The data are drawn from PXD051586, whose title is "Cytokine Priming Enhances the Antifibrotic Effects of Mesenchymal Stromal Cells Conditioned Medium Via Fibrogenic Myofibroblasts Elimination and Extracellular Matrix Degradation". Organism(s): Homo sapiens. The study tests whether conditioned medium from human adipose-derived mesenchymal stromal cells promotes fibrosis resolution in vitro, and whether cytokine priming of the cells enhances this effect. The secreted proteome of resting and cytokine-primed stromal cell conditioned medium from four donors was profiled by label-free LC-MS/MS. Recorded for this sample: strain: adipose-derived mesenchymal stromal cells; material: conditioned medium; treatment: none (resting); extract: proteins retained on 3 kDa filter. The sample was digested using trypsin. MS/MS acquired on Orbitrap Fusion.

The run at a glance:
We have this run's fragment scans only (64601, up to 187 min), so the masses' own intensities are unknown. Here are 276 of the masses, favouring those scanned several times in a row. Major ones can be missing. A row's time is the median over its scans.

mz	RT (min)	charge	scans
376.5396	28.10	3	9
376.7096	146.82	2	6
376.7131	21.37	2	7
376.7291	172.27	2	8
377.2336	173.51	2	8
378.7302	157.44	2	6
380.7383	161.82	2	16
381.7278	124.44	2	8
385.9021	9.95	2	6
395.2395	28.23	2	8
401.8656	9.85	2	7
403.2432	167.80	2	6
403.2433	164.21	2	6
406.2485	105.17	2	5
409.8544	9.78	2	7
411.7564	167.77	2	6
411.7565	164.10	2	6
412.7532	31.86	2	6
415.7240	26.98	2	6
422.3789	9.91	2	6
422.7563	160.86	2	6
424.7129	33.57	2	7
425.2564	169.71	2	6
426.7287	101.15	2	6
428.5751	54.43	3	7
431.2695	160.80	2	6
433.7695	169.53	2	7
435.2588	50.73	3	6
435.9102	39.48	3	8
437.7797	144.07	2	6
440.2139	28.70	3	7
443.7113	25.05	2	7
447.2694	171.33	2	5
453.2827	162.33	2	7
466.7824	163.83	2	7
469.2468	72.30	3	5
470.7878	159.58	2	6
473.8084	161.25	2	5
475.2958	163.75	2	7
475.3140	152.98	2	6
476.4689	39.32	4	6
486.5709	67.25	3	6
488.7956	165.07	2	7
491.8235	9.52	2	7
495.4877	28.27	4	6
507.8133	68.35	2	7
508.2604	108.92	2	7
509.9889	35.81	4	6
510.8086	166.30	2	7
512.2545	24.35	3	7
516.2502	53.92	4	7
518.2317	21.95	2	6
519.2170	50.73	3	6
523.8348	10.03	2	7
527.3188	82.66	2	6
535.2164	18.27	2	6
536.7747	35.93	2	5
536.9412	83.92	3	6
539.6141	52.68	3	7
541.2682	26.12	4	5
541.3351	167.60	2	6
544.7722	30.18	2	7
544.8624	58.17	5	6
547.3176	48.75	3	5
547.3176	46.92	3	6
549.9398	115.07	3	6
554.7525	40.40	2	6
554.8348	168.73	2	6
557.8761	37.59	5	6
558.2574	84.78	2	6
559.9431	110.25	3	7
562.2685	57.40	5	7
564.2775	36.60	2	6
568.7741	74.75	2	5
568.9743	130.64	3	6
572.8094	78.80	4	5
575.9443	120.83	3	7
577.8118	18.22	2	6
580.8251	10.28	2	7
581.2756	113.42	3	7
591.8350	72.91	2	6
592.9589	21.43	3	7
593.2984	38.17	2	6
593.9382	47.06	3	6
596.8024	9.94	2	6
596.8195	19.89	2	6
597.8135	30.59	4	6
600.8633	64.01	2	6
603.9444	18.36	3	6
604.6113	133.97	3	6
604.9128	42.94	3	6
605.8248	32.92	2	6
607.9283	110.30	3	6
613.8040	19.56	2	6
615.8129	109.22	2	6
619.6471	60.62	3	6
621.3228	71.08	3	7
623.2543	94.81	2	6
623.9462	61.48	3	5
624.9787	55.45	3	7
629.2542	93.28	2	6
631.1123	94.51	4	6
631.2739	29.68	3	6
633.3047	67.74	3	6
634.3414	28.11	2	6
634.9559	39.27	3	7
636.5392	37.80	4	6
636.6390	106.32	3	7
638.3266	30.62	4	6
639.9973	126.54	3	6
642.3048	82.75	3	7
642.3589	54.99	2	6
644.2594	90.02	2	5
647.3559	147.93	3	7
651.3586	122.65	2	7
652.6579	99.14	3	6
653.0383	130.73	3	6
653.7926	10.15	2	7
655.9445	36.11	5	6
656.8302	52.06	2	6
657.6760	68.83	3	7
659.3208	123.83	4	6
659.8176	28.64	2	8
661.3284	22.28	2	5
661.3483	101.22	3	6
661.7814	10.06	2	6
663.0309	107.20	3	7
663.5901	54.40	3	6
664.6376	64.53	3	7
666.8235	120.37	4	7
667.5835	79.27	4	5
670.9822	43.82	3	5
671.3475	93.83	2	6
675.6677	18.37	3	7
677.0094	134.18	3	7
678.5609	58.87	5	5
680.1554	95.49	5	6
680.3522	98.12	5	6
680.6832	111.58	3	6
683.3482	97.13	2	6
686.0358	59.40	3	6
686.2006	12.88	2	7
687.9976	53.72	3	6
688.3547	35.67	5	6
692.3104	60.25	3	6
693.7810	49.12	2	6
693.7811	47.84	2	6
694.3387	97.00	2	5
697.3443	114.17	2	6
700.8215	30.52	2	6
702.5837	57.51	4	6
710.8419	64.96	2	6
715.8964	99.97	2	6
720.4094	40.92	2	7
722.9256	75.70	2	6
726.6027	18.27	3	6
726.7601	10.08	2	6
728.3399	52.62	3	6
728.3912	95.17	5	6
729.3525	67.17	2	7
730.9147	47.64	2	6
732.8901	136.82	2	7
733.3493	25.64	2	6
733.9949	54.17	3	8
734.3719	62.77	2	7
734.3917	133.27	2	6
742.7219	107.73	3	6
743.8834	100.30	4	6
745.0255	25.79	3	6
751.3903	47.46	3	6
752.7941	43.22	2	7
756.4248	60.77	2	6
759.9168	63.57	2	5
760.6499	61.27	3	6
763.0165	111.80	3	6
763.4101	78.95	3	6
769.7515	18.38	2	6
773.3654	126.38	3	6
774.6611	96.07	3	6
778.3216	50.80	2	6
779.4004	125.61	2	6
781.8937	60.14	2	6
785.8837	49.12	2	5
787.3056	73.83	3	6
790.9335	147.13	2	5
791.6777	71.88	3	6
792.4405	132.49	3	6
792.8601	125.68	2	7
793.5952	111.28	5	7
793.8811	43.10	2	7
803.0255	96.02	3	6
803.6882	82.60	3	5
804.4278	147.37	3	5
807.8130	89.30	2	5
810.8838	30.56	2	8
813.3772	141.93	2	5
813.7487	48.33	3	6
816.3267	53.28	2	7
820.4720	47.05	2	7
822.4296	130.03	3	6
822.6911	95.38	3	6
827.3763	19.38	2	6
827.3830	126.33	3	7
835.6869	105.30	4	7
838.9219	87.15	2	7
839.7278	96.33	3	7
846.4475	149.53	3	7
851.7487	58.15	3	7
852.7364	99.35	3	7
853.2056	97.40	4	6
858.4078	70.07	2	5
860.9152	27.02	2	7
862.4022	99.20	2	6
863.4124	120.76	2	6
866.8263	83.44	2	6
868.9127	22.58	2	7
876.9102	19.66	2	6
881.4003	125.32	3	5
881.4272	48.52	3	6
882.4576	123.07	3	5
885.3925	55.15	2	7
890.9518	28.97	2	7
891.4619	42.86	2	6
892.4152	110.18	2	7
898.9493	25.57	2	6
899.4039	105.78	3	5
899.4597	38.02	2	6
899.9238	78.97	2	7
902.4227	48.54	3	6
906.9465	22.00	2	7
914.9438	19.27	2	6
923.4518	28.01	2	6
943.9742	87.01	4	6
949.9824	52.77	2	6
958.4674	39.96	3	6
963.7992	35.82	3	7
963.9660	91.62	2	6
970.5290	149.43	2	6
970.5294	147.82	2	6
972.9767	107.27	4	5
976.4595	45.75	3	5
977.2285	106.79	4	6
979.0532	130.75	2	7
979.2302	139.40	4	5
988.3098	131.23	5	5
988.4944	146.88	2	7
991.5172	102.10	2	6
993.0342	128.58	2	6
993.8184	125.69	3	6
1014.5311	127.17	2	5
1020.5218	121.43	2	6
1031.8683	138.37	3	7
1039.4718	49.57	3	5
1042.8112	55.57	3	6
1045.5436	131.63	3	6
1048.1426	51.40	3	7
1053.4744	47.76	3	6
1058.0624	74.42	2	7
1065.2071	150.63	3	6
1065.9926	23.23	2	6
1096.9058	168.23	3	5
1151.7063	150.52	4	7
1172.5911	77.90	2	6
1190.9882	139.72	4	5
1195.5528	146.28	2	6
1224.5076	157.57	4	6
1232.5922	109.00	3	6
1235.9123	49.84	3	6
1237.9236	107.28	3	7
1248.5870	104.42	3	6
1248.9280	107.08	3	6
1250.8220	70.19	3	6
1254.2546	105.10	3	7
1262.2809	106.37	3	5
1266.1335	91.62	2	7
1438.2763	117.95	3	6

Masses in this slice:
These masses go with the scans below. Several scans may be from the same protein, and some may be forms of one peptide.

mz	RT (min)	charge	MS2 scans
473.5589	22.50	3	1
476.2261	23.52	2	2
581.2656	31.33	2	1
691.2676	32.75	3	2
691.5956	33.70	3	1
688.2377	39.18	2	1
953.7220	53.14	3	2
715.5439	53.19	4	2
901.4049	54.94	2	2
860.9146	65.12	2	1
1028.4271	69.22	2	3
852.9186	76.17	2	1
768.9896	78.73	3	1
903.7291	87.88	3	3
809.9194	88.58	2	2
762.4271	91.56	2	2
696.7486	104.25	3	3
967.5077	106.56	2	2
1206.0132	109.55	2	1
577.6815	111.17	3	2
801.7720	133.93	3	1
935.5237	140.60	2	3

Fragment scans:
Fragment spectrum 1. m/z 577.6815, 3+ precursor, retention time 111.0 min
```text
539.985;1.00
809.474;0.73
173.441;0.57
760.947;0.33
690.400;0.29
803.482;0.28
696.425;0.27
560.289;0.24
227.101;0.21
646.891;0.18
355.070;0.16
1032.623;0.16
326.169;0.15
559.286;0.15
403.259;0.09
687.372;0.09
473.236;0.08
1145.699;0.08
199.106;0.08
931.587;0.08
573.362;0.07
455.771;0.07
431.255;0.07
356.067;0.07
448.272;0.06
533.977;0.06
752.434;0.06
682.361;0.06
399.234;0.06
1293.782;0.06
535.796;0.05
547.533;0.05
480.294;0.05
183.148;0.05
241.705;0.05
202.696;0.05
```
Peak labels: [(183.15, "a2"), (199.11, "internal PE-28"), (227.10, "internal PE"), (326.17, "internal PEV"), (448.27, "y4"), (455.77, "b8-18^2"), (473.24, "internal PEVF"), (539.99, "y14^3"), (560.29, "y5-17"), (573.36, "y10^2"), (646.89, "y11^2"), (687.37, "internal PEVFLT"), (690.40, "y6"), (696.43, "y12^2"), (752.43, "y13-17^2"), (760.95, "y13^2"), (803.48, "y7"), (809.47, "y14^2"), (1032.62, "y9"), (1145.70, "y10")]
Possible identities:
#1 IPEVFLTKILESTLK (99%)

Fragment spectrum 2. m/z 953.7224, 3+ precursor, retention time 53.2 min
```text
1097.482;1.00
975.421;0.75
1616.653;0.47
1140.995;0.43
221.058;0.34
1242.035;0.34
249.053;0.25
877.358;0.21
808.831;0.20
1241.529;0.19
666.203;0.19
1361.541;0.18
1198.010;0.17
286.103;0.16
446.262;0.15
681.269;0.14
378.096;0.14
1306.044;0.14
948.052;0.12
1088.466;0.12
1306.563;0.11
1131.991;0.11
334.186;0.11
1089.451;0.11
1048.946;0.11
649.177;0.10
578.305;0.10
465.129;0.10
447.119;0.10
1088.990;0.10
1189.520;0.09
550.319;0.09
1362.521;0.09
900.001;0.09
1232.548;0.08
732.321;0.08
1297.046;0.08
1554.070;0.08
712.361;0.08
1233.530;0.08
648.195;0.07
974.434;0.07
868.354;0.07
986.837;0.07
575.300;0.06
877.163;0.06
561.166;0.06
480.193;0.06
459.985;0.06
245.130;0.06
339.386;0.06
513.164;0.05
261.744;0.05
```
Peak labels: [(221.06, "a2"), (245.13, "internal PF"), (249.05, "b2"), (334.19, "internal PVH"), (378.10, "b3"), (446.26, "y4"), (447.12, "b4-18"), (465.13, "b4"), (561.17, "b5-18"), (575.30, "y5"), (578.31, "internal PFPVH"), (648.20, "b6-18"), (649.18, "b6-17"), (666.20, "b6"), (681.27, "y11^2"), (712.36, "y6"), (808.83, "y14^2"), (868.35, "y15-18^2"), (877.36, "y15^2"), (948.05, "p-17^3"), (974.43, "y8"), (975.42, "y17^2"), (1048.95, "y18^2"), (1088.47, "y19-18^2"), (1097.48, "y19^2"), (1131.99, "y20-18^2"), (1141.00, "y20^2"), (1198.01, "y21^2"), (1241.53, "y22^2"), (1242.04, "y22^2 isotope"), (1297.05, "y23-18^2"), (1306.04, "y23^2"), (1361.54, "y11"), (1616.65, "y14")]
Possible identities:
#1 SC(cm)ESNSPFPVHPGTPEC(cm)C(cm)THEGLEK (99%)

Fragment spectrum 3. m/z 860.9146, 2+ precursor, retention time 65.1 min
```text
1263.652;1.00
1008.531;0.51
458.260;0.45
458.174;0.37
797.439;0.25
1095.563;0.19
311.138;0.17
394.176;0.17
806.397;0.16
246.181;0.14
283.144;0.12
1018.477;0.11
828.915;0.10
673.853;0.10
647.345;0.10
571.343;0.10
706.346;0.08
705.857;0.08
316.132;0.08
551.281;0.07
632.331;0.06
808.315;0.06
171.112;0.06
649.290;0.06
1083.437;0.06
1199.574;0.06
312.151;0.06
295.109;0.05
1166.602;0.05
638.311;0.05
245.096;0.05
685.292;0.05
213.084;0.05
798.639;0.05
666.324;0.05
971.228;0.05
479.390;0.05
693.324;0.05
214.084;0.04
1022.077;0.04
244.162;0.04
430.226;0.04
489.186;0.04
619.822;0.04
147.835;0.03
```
Peak labels: [(245.10, "internal M(ox)P"), (246.18, "y2"), (283.14, "a2"), (295.11, "internal FM(ox)"), (311.14, "b2"), (316.13, "internal M(ox)PA"), (394.18, "b3-64"), (458.17, "b3"), (458.26, "y4"), (551.28, "internal PNPEL"), (571.34, "y5"), (632.33, "y12^2"), (797.44, "y7"), (828.92, "p-64^2"), (1008.53, "y9"), (1095.56, "y10"), (1166.60, "y11"), (1199.57, "b11-64"), (1263.65, "y12")]
Possible identities:
#1 YFM(ox)PASPNPELPDVK (99%)

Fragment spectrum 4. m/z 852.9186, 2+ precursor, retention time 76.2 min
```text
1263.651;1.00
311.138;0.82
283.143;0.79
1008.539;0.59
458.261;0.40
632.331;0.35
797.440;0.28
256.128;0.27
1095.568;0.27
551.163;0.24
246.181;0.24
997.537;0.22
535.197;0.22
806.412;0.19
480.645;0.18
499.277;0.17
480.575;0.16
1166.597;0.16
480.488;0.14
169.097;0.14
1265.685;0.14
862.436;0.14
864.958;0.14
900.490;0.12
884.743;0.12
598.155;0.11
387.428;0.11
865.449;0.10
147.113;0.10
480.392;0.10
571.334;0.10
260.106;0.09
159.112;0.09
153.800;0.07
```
Relative to scan 3, the neutral mass is about 15.99 Da lighter. The peaks in common include scan 3's y2, y4, y7, y9, y10, y11, y12 and y12^2.
Peak labels: [(147.11, "y1"), (169.10, "internal PA"), (246.18, "y2"), (256.13, "internal PAS"), (283.14, "a2"), (311.14, "b2"), (458.26, "y4"), (632.33, "y12^2"), (797.44, "y7"), (1008.54, "y9"), (1095.57, "y10"), (1166.60, "y11"), (1263.65, "y12")]
Possible identities:
#1 YFMPASPNPELPDVK (99%)

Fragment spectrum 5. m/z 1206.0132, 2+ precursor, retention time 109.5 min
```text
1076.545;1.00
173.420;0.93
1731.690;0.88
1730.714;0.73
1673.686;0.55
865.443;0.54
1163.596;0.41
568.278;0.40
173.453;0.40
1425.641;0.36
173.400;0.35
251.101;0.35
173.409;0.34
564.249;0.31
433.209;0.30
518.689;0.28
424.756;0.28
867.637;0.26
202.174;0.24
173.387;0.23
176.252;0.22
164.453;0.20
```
Peak labels: [(251.10, "b2"), (433.21, "b4-18"), (564.25, "b5-18"), (568.28, "y4"), (865.44, "y7"), (1076.55, "y9"), (1163.60, "y10"), (1425.64, "y12"), (1673.69, "y14"), (1730.71, "y15")]
Possible identities:
#1 SYLSMVGSC(cm)C(cm)TSPNPTVC(cm)FLK (90%)

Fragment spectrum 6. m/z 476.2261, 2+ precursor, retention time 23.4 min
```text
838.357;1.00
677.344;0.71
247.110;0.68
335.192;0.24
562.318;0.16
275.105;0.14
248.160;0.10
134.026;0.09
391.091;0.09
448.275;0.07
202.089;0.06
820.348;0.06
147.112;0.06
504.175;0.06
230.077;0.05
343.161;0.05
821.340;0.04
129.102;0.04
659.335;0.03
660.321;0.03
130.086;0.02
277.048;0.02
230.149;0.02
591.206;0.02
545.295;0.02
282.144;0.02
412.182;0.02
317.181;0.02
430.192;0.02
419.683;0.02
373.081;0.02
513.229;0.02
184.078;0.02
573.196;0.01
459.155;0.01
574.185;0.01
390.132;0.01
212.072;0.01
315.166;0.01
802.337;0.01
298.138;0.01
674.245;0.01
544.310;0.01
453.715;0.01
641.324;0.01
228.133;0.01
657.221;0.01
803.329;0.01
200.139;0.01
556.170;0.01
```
Peak labels: [(129.10, "y1-18"), (130.09, "y1-17"), (147.11, "y1"), (200.14, "internal NL-28"), (228.13, "internal NL"), (230.08, "internal DN"), (230.15, "y2-18"), (247.11, "a2"), (248.16, "y2"), (275.11, "b2"), (277.05, "internal C(cm)D"), (315.17, "internal NLS"), (317.18, "y3-18"), (335.19, "y3"), (343.16, "internal DNL"), (390.13, "b3"), (391.09, "internal C(cm)DN"), (419.68, "y7^2"), (430.19, "internal DNLS"), (448.28, "y4"), (504.18, "b4"), (544.31, "y5-18"), (545.30, "y5-17"), (562.32, "y5"), (659.34, "y6-18"), (660.32, "y6-17"), (677.34, "y6"), (820.35, "y7-18"), (821.34, "y7-17"), (838.36, "y7")]
Possible identities:
#1 LC(cm)DNLSTK (99%)

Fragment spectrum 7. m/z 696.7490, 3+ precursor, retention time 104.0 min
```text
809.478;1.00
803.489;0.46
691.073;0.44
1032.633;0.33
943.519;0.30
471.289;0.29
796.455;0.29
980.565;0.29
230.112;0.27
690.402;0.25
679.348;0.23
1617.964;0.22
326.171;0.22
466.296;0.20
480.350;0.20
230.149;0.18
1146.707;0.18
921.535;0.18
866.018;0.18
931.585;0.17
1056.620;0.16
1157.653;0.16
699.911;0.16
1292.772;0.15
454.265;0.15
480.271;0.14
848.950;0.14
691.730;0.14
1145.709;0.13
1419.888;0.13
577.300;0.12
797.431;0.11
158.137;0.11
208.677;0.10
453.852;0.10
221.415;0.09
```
Compared with scan 1, this peptide measures about 357.20 Da heavier. Shared peaks include that scan's y6, y7, y9, y10 and y14^2.
Peak labels: [(230.11, "internal TQ"), (230.15, "b2"), (326.17, "internal PEV"), (454.27, "b4-17"), (466.30, "y8^2"), (471.29, "b4"), (690.40, "y6"), (691.07, "p-17^3"), (699.91, "b12^2"), (796.46, "b7"), (803.49, "y7"), (809.48, "y14^2"), (866.02, "y15^2"), (921.54, "y16-17^2"), (931.59, "y8"), (943.52, "b8"), (980.57, "y17^2"), (1032.63, "y9"), (1056.62, "b9"), (1145.71, "y10"), (1146.71, "y10 isotope"), (1157.65, "b10"), (1292.77, "y11"), (1617.96, "y14")]
Possible identities:
#1 KTQIPEVFLTKILESTLK (99%)

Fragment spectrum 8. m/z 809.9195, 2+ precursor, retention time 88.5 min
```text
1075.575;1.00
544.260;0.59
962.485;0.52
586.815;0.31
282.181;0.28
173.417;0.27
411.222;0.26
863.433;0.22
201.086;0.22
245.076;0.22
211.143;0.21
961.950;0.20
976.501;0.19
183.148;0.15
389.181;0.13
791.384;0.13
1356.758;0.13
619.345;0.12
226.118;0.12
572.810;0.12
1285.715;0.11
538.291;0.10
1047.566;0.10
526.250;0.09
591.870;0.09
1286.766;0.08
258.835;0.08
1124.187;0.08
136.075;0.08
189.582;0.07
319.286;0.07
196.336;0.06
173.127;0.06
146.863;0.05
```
Peak labels: [(183.15, "internal LP-28"), (201.09, "internal AE"), (211.14, "internal LP"), (245.08, "y2-18"), (282.18, "internal PLA"), (411.22, "internal PLAE"), (526.25, "y5-18"), (538.29, "b10^2"), (544.26, "y5"), (586.82, "b11^2"), (619.35, "b6"), (863.43, "b8"), (962.49, "b9"), (1075.58, "b10"), (1285.72, "b12"), (1356.76, "b13")]
Possible identities:
#1 VPTAHLEDVLPLAED (99%)

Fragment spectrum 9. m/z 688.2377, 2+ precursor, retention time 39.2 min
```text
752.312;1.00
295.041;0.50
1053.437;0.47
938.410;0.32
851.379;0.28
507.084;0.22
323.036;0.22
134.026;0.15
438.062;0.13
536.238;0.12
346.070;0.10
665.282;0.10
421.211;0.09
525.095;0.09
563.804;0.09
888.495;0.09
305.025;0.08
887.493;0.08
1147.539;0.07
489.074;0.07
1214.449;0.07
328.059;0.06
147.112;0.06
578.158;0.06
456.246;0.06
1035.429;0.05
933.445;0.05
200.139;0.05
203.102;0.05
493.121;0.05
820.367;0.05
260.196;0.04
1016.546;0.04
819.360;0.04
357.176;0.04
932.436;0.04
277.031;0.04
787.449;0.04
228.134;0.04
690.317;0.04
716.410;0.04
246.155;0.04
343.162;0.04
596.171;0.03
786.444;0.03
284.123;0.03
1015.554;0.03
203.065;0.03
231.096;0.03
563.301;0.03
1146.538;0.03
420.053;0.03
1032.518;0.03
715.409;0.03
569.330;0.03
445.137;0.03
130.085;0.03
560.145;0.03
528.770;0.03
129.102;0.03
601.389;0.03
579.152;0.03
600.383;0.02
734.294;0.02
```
Peak labels: [(129.10, "y1-18"), (130.09, "y1-17"), (134.03, "a1"), (147.11, "y1"), (203.07, "internal DS"), (260.20, "y2"), (295.04, "a2"), (305.03, "b2-18"), (323.04, "b2"), (420.05, "b3-18"), (421.21, "y3"), (438.06, "b3"), (493.12, "internal SEDC(cm)"), (507.08, "b4-18"), (525.10, "b4"), (536.24, "y4"), (665.28, "y5"), (734.29, "y6-18"), (752.31, "y6"), (851.38, "y7"), (938.41, "y8"), (1035.43, "y9-18"), (1053.44, "y9"), (1214.45, "y10")]
Possible identities:
#1 C(cm)C(cm)DSVSEDC(cm)IK (99%)

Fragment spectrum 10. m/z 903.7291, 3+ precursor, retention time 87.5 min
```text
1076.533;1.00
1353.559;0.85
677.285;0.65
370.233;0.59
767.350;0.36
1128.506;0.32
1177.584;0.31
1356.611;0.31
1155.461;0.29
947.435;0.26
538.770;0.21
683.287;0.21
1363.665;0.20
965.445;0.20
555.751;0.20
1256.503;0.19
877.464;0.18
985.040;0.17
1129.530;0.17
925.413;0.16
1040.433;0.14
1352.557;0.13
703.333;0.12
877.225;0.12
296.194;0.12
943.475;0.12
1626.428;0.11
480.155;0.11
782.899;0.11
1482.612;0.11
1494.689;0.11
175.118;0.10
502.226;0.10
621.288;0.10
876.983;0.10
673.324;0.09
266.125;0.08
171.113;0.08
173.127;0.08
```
Peak labels: [(175.12, "y1"), (266.13, "b2"), (502.23, "internal PQEF"), (555.75, "b9-18^2"), (677.29, "y11^2"), (683.29, "y5"), (767.35, "b6"), (925.41, "y7"), (947.44, "b8-18"), (965.45, "b8"), (1040.43, "y8"), (1128.51, "b9"), (1155.46, "y9"), (1256.50, "y10"), (1353.56, "y11"), (1356.61, "b11"), (1482.61, "y12")]
Possible identities:
#1 HQPQEFPTYVEPTN(deam)DEIC(cm)EAFR (99%)

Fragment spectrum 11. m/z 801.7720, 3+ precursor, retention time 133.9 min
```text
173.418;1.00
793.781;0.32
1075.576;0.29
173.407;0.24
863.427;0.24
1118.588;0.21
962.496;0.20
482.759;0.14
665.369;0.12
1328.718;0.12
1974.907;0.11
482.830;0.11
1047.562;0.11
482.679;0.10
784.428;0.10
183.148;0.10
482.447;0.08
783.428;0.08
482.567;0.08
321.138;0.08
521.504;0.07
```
Peak labels: [(863.43, "b8"), (962.50, "b9"), (1047.56, "y9"), (1075.58, "b10"), (1118.59, "y10"), (1328.72, "y12")]
Possible identities:
#1 VPTAHLEDVLPLAEDITTILS(fo)K (15%)
#2 VPTAHLEDVLPLAEDIT(fo)TILSK (10%)
#3 VPTAHLEDVLPLAEDITT(fo)ILSK (10%)
The peaks do not settle the modification site.

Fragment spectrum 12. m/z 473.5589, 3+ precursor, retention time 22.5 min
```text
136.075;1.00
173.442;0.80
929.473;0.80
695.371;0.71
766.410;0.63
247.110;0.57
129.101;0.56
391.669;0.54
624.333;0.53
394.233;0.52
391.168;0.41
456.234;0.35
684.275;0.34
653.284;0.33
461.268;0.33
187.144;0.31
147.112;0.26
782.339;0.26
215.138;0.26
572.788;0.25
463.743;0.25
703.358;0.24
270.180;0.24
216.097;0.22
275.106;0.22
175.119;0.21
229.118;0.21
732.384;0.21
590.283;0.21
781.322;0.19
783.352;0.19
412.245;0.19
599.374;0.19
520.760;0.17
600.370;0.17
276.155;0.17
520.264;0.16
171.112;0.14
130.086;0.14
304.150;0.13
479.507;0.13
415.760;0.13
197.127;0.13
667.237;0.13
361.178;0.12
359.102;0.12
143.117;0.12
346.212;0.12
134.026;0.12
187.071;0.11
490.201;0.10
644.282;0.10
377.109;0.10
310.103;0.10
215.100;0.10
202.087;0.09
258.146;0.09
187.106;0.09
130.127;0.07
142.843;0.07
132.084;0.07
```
Peak labels: [(129.10, "y1-18"), (130.09, "y1-17"), (136.08, "imm(Y)"), (147.11, "y1"), (216.10, "internal SQ"), (247.11, "a2"), (258.15, "y2-18"), (275.11, "b2"), (276.16, "y2"), (359.10, "internal C(cm)SQ-18"), (377.11, "internal C(cm)SQ"), (456.23, "y8-18^2"), (461.27, "y4"), (490.20, "b4"), (520.26, "y9-18^2"), (520.76, "y9-17^2"), (572.79, "y10^2"), (624.33, "y5"), (644.28, "y11-18^2"), (653.28, "y11^2"), (695.37, "y6"), (766.41, "y7"), (929.47, "y8")]
Possible identities:
#1 IC(cm)SQYAAYGKEK (99%)

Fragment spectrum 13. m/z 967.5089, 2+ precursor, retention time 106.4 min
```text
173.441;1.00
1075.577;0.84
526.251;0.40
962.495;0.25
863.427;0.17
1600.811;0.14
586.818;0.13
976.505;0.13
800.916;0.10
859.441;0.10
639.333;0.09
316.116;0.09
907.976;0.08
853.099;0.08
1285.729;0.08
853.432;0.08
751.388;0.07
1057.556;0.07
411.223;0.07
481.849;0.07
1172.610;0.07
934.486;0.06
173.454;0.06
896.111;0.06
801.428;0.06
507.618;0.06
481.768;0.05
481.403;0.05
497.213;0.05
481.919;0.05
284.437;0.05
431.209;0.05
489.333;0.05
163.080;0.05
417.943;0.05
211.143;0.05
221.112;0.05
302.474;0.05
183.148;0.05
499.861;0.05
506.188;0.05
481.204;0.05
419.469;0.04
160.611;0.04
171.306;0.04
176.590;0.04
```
Against scan 8, the neutral mass is about 315.18 Da heavier. Shared peaks include scan 8's b8, b9, b10, b11^2 and b12. Shifted by that mass: scan 8's y5 to 859.44 (y8 here).
Peak labels: [(221.11, "y2"), (316.12, "internal AED"), (411.22, "internal PLAE"), (431.21, "y4-18"), (526.25, "internal PLAED"), (586.82, "b11^2"), (639.33, "internal PLAEDI"), (800.92, "b15^2"), (859.44, "y8"), (863.43, "b8"), (907.98, "b17^2"), (962.50, "b9"), (1057.56, "b10-18"), (1075.58, "b10"), (1172.61, "b11"), (1285.73, "b12"), (1600.81, "b15")]
Possible identities:
#1 VPTAHLEDVLPLAEDITT (90%)

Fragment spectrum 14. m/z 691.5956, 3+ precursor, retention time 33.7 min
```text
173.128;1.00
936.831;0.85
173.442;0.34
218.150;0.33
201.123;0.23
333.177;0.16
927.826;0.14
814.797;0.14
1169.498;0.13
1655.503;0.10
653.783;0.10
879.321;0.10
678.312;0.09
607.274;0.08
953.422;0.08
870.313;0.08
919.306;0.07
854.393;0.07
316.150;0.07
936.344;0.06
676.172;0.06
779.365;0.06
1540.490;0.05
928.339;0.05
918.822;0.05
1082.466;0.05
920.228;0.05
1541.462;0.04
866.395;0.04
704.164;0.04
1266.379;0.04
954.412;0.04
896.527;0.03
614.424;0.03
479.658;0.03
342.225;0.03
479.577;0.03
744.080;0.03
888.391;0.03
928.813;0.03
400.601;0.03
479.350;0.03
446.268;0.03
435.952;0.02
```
Peak labels: [(173.13, "a2"), (201.12, "b2"), (218.15, "y2"), (316.15, "b3"), (333.18, "y3"), (607.27, "y5"), (653.78, "y12^2"), (678.31, "y6"), (779.37, "y7"), (814.80, "y14^2"), (866.40, "y8"), (870.31, "y15-18^2"), (879.32, "y15^2"), (919.31, "b16-18^2"), (927.83, "y16-18^2"), (936.83, "y16^2"), (953.42, "y9"), (1082.47, "y10"), (1169.50, "y11")]
Possible identities:
#1 SLDEC(cm)C(cm)HSESSTAC(cm)LN(deam)AK (99%)

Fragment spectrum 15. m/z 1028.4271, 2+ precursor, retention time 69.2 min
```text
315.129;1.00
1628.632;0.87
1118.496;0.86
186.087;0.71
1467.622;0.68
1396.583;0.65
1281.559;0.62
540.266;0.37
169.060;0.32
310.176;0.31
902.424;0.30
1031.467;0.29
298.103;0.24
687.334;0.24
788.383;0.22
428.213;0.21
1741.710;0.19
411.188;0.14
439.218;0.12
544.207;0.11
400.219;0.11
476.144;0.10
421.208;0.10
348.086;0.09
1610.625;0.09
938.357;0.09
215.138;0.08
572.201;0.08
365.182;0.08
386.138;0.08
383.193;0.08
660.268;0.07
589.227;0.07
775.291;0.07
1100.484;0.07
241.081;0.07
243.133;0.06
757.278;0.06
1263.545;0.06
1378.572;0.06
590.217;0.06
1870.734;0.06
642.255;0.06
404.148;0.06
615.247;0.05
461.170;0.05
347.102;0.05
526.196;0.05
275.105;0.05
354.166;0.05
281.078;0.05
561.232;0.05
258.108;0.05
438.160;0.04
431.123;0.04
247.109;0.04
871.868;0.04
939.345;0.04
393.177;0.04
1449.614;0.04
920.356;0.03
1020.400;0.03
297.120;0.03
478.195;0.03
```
Peak labels: [(169.06, "b2-17"), (186.09, "b2"), (215.14, "internal EL-28"), (243.13, "internal EL"), (247.11, "internal LC(cm)-28"), (258.11, "internal QE"), (275.11, "internal LC(cm)"), (297.12, "b3-18"), (298.10, "b3-17"), (310.18, "y2"), (315.13, "b3"), (348.09, "internal C(cm)AD"), (386.14, "internal ELC(cm)-18"), (400.22, "a4"), (404.15, "internal ELC(cm)"), (411.19, "b4-17"), (421.21, "y3-18"), (428.21, "b4"), (439.22, "y3"), (461.17, "internal LC(cm)AD"), (540.27, "y4"), (561.23, "a5"), (572.20, "b5-17"), (589.23, "b5"), (642.26, "b6-18"), (660.27, "b6"), (687.33, "y5"), (757.28, "b7-18"), (775.29, "b7"), (788.38, "y6"), (902.42, "y7"), (938.36, "b8"), (1031.47, "y8"), (1100.48, "y9-18"), (1118.50, "y9"), (1263.55, "y10-18"), (1281.56, "y10"), (1378.57, "y11-18"), (1396.58, "y11"), (1449.61, "y12-18"), (1467.62, "y12"), (1610.63, "y13-18"), (1628.63, "y13"), (1741.71, "y14")]
Possible identities:
#1 GQELC(cm)ADYSENTFTEYK (99%)

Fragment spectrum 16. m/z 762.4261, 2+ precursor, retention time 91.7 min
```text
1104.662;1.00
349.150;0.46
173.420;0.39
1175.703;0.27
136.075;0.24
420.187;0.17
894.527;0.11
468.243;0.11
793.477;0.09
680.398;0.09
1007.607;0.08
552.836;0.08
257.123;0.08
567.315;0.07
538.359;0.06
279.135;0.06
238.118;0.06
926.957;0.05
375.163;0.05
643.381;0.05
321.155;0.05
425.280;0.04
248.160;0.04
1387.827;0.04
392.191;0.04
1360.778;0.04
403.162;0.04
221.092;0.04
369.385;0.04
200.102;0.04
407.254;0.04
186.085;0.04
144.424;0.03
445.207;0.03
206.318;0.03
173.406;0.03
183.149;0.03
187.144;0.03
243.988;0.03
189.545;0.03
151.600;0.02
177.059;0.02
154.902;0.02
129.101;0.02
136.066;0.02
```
Peak labels: [(129.10, "y1-18"), (136.08, "imm(Y)"), (186.09, "internal GQ"), (200.10, "internal QA"), (221.09, "b2"), (248.16, "y2"), (257.12, "internal GQA"), (321.16, "a3"), (349.15, "b3"), (392.19, "a4"), (403.16, "b4-17"), (420.19, "b4"), (468.24, "y4"), (538.36, "internal PLTLL"), (552.84, "y10^2"), (567.32, "y5"), (643.38, "y12-18^2"), (680.40, "y6"), (793.48, "y7"), (894.53, "y8"), (1007.61, "y9"), (1104.66, "y10"), (1175.70, "y11"), (1360.78, "y13")]
Possible identities:
#1 YGQAPLTLLVGYTK (99%)

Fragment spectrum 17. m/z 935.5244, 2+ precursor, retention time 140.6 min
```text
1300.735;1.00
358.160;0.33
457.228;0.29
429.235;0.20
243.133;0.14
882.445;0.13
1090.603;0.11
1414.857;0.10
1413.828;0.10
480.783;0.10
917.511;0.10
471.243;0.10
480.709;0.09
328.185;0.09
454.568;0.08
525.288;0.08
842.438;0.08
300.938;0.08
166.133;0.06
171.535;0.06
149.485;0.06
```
Peak labels: [(243.13, "b2"), (328.19, "internal DVL"), (358.16, "b3"), (429.24, "a4"), (457.23, "b4"), (1090.60, "y10"), (1300.74, "y12"), (1413.83, "y13")]
Possible identities:
#1 LEDVLPLAEDITTILSK (90%)

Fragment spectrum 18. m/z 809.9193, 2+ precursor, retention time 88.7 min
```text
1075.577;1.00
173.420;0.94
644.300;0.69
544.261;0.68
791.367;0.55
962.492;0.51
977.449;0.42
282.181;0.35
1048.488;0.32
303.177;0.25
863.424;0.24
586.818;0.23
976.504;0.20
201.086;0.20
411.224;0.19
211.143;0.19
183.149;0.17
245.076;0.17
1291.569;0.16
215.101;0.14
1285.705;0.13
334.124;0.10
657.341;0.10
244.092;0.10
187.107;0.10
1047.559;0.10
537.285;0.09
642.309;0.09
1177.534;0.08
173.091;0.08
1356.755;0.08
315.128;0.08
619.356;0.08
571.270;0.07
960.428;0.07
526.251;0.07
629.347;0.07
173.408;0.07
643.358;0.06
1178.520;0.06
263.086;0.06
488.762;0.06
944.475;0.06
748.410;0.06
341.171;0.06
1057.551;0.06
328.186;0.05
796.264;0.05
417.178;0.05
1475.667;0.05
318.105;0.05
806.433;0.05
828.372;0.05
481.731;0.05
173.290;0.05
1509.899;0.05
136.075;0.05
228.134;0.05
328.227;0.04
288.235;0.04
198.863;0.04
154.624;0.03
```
Same precursor as scan 8 and at about the same time. The peaks in common include scan 8's b6, b8, b9, b10, b11^2, b12, b13 and y5.
Peak labels: [(245.08, "y2-18"), (263.09, "y2"), (282.18, "internal PLA"), (328.19, "internal DVL"), (334.12, "y3"), (411.22, "internal PLAE"), (526.25, "y5-18"), (544.26, "y5"), (586.82, "b11^2"), (619.36, "b6"), (643.36, "b12^2"), (657.34, "y6"), (863.42, "b8"), (944.48, "b9-18"), (962.49, "b9"), (1075.58, "b10"), (1285.71, "b12"), (1356.76, "b13")]
Possible identities:
#1 VPTAHLEDVLPLAED (99%)

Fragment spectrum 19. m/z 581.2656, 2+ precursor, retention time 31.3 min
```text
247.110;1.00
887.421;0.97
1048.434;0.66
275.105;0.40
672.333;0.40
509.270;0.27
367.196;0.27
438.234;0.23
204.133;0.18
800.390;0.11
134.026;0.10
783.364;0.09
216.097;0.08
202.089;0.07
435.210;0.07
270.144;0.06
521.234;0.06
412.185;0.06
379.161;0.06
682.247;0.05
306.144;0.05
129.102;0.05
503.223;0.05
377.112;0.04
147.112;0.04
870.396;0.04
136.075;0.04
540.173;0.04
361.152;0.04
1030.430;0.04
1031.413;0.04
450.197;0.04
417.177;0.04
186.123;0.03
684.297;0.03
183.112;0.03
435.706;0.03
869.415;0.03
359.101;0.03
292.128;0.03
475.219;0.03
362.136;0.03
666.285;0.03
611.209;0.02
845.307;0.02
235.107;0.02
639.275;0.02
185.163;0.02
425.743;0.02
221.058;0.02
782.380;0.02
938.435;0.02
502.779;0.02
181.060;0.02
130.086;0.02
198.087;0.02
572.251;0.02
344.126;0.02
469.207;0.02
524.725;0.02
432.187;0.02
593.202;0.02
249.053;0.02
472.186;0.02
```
Relative to scan 12, this peptide measures about 257.14 Da lighter. Recurring here: scan 12's b2 and y1. Moved by the same mass: that scan's y4 to 204.13 (y2 here), y5 to 367.20 (y3 here), y6 to 438.23 (y4 here), y7 to 509.27 (y5 here), y8 to 672.33 (y6 here).
Peak labels: [(129.10, "y1-18"), (130.09, "y1-17"), (136.08, "imm(Y)"), (147.11, "y1"), (186.12, "y2-18"), (198.09, "internal SQ-18"), (204.13, "y2"), (216.10, "internal SQ"), (221.06, "internal C(cm)S-28"), (235.11, "internal YA"), (247.11, "a2"), (249.05, "internal C(cm)S"), (275.11, "b2"), (292.13, "internal QY"), (306.14, "internal YAA"), (344.13, "b3-18"), (359.10, "internal C(cm)SQ-18"), (361.15, "internal SQY-18"), (362.14, "b3"), (367.20, "y3"), (377.11, "internal C(cm)SQ"), (379.16, "internal SQY"), (435.21, "y8-18^2"), (435.71, "y8-17^2"), (438.23, "y4"), (450.20, "internal SQYA"), (469.21, "internal YAAY"), (472.19, "b4-18"), (509.27, "y5"), (524.73, "y9^2"), (540.17, "internal C(cm)SQY"), (672.33, "y6"), (783.36, "y7-17"), (800.39, "y7"), (869.42, "y8-18"), (870.40, "y8-17"), (887.42, "y8"), (1030.43, "y9-18"), (1031.41, "y9-17"), (1048.43, "y9")]
Possible identities:
#1 IC(cm)SQYAAYGK (99%)

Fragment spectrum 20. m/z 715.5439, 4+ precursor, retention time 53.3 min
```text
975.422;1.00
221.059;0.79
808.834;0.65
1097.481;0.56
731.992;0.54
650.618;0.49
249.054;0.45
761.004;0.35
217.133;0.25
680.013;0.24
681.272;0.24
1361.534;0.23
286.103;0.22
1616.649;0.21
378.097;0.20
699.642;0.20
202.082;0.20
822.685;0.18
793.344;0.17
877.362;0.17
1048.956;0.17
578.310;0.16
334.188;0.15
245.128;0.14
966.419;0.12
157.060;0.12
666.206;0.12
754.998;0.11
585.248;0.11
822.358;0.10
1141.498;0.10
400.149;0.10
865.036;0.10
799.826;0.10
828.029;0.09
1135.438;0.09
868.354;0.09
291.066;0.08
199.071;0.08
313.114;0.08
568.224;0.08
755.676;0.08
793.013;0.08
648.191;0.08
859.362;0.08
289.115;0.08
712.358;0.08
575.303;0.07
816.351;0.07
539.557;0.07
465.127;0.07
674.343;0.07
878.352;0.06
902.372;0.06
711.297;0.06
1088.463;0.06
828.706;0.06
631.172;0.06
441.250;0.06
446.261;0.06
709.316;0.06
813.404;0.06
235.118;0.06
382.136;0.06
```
Same neutral mass as scan 2, at another charge and at about the same time. Recurring here: that scan's y11, y11^2, y14, y14^2, y15^2, y17^2, y18^2 and y19^2.
Peak labels: [(202.08, "internal SN"), (217.13, "internal PF-28"), (221.06, "a2"), (235.12, "internal HP"), (245.13, "internal PF"), (249.05, "b2"), (289.12, "internal SNS"), (291.07, "internal C(cm)E"), (334.19, "internal PVH"), (378.10, "b3"), (441.25, "internal PFPV"), (446.26, "y4"), (465.13, "b4"), (539.56, "y14^3"), (568.22, "y9^2"), (575.30, "y5"), (578.31, "internal PFPVH"), (585.25, "y15^3"), (648.19, "b6-18"), (650.62, "y17^3"), (666.21, "b6"), (681.27, "y11^2"), (699.64, "y18^3"), (712.36, "y6"), (731.99, "y19^3"), (761.00, "y20^3"), (799.83, "y14-18^2"), (808.83, "y14^2"), (813.40, "y7"), (828.03, "y22^3"), (868.35, "y15-18^2"), (877.36, "y15^2"), (966.42, "y17-18^2"), (975.42, "y17^2"), (1048.96, "y18^2"), (1097.48, "y19^2"), (1135.44, "y9"), (1361.53, "y11"), (1616.65, "y14")]
Possible identities:
#1 SC(cm)ESNSPFPVHPGTPEC(cm)C(cm)THEGLEK (99%)

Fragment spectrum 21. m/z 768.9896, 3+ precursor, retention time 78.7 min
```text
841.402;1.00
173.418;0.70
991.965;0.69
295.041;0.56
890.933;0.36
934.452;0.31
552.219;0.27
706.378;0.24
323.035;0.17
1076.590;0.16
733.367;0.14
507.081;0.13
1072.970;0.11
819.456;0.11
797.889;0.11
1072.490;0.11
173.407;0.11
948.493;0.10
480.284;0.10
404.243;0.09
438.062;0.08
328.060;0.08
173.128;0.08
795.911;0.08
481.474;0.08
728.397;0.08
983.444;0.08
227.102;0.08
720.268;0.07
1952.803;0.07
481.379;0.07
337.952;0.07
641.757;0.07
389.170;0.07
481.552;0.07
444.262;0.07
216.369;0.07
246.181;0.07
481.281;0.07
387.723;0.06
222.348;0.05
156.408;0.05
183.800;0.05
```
Relative to scan 9, the neutral mass is about 929.49 Da heavier. Recurring here: that scan's b2 and b3. Moved by the same mass: that scan's y1 to 1076.59 (y9 here).
Peak labels: [(227.10, "internal PE"), (246.18, "y2"), (295.04, "a2"), (323.04, "b2"), (438.06, "b3"), (480.28, "y4"), (507.08, "b4-18"), (706.38, "y6"), (733.37, "y12^2"), (797.89, "y13^2"), (819.46, "y7"), (841.40, "y14^2"), (890.93, "y15^2"), (934.45, "y16^2"), (948.49, "y8"), (983.44, "y17-17^2"), (991.97, "y17^2"), (1072.49, "y18^2"), (1076.59, "y9")]
Possible identities:
#1 C(cm)C(cm)DSVSEDC(cm)IKELPEYAVK (99%)

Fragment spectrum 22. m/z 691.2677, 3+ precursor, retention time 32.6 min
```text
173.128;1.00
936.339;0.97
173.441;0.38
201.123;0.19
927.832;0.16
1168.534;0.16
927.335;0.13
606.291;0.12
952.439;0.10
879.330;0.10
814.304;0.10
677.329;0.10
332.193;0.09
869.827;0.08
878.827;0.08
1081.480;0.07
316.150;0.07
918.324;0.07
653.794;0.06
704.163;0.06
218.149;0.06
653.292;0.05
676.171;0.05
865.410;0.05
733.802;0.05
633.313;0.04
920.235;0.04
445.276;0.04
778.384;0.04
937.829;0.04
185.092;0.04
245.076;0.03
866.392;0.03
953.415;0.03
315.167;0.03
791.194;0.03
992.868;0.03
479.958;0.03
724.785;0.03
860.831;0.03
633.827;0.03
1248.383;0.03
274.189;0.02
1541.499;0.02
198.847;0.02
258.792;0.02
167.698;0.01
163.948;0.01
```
Against scan 14, the neutral mass is about 0.98 Da lighter. The peaks in common include that scan's b2, b3 and y2. Shifted by that mass: scan 14's y3 to 332.19, y5 to 606.29, y6 to 677.33, y8 to 865.41, y9 to 952.44.
Peak labels: [(173.13, "a2"), (201.12, "b2"), (218.15, "y2"), (245.08, "internal DE"), (315.17, "y3-17"), (316.15, "b3"), (332.19, "y3"), (445.28, "y4"), (606.29, "y5"), (653.29, "y12^2"), (653.79, "y12^2 isotope"), (677.33, "y6"), (724.79, "y13-18^2"), (733.80, "y13^2"), (814.30, "y14^2"), (865.41, "y8"), (869.83, "y15-18^2"), (878.83, "y15^2"), (879.33, "y15^2 isotope"), (927.34, "y16-18^2"), (927.83, "b16^2"), (936.34, "y16^2"), (952.44, "y9"), (1081.48, "y10")]
Possible identities:
#1 SLDEC(cm)C(cm)HSESSTAC(cm)LNAK (99%)

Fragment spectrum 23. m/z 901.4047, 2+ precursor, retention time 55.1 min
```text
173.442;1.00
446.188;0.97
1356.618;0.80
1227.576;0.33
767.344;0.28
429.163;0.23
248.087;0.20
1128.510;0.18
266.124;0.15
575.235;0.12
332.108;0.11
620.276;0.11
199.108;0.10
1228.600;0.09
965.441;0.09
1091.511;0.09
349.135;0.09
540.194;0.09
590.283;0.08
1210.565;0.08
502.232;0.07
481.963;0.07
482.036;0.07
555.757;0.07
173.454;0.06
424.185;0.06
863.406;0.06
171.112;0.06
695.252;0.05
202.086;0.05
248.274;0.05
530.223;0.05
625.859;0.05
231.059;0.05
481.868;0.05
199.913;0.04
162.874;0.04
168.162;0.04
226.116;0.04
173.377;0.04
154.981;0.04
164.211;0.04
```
Compared with scan 10, this peptide measures about 907.37 Da lighter. Recurring here: scan 10's b2, b6, b8, b9 and b11. Moved by the same mass: scan 10's y9 to 248.09 (y2 here), y10 to 349.14 (y3 here), y11 to 446.19 (y4 here), y12 to 575.24 (y5 here).
Peak labels: [(171.11, "internal PT-28"), (199.11, "internal PT"), (231.06, "y2-17"), (248.09, "y2"), (266.12, "b2"), (332.11, "y3-17"), (349.14, "y3"), (424.19, "b7-17^2"), (429.16, "y4-17"), (446.19, "y4"), (502.23, "internal PQEF"), (555.76, "b9-18^2"), (575.24, "y5"), (590.28, "internal PTYVE"), (620.28, "b5"), (767.34, "b6"), (965.44, "b8"), (1128.51, "b9"), (1227.58, "b10"), (1356.62, "b11")]
Possible identities:
#1 HQPQEFPTYVEPTND (99%)

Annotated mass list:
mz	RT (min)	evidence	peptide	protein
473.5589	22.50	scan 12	IC(cm)SQYAAYGKEK	GC of Bos taurus, a contaminant
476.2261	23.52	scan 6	LC(cm)DNLSTK	GC of Bos taurus, a contaminant
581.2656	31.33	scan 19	IC(cm)SQYAAYGK	GC of Bos taurus, a contaminant
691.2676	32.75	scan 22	SLDEC(cm)C(cm)HSESSTAC(cm)LNAK	GC of Bos taurus, a contaminant
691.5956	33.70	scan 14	SLDEC(cm)C(cm)HSESSTAC(cm)LN(deam)AK	GC of Bos taurus, a contaminant
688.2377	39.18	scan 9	C(cm)C(cm)DSVSEDC(cm)IK	GC of Bos taurus, a contaminant
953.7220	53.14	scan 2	SC(cm)ESNSPFPVHPGTPEC(cm)C(cm)THEGLEK	GC of Bos taurus, a contaminant
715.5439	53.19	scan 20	SC(cm)ESNSPFPVHPGTPEC(cm)C(cm)THEGLEK	GC of Bos taurus, a contaminant
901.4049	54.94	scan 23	HQPQEFPTYVEPTND	GC of Bos taurus, a contaminant
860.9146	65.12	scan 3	YFM(ox)PASPNPELPDVK	GC of Bos taurus, a contaminant
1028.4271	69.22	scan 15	GQELC(cm)ADYSENTFTEYK	GC of Bos taurus, a contaminant
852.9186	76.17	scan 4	YFMPASPNPELPDVK	GC of Bos taurus, a contaminant
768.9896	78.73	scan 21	C(cm)C(cm)DSVSEDC(cm)IKELPEYAVK	GC of Bos taurus, a contaminant
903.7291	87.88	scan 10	HQPQEFPTYVEPTN(deam)DEIC(cm)EAFR	GC of Bos taurus, a contaminant
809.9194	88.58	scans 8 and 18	VPTAHLEDVLPLAED	GC of Bos taurus, a contaminant
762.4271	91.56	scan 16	YGQAPLTLLVGYTK	GC of Bos taurus, a contaminant
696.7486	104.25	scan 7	KTQIPEVFLTKILESTLK	GC of Bos taurus, a contaminant
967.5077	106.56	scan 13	VPTAHLEDVLPLAEDITT	GC of Bos taurus, a contaminant
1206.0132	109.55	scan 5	SYLSMVGSC(cm)C(cm)TSPNPTVC(cm)FLK	GC of Bos taurus, a contaminant
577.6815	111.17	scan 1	IPEVFLTKILESTLK	GC of Bos taurus, a contaminant
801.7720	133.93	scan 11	VPTAHLEDVLPLAEDITTILS(fo)K (only a guess)	GC of Bos taurus, a contaminant, if the peptide is right
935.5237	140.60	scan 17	LEDVLPLAEDITTILSK	GC of Bos taurus, a contaminant

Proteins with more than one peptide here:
- Scans 1, 2, 3, 4, 5, 6, 7, 8, 9, 10, 12, 13, 14, 15, 16, 17, 18, 19, 20, 21, 22 and 23: 18 peptides of Vitamin D-binding protein (GC, Q3MHN5, Bos taurus), a common contaminant. These scans cover residues 95-119, 128-149, 167-201, 219-230, 243-291, 312-326, 352-387 and 402-418 of its 474 residues. Scan 11 may belong here too.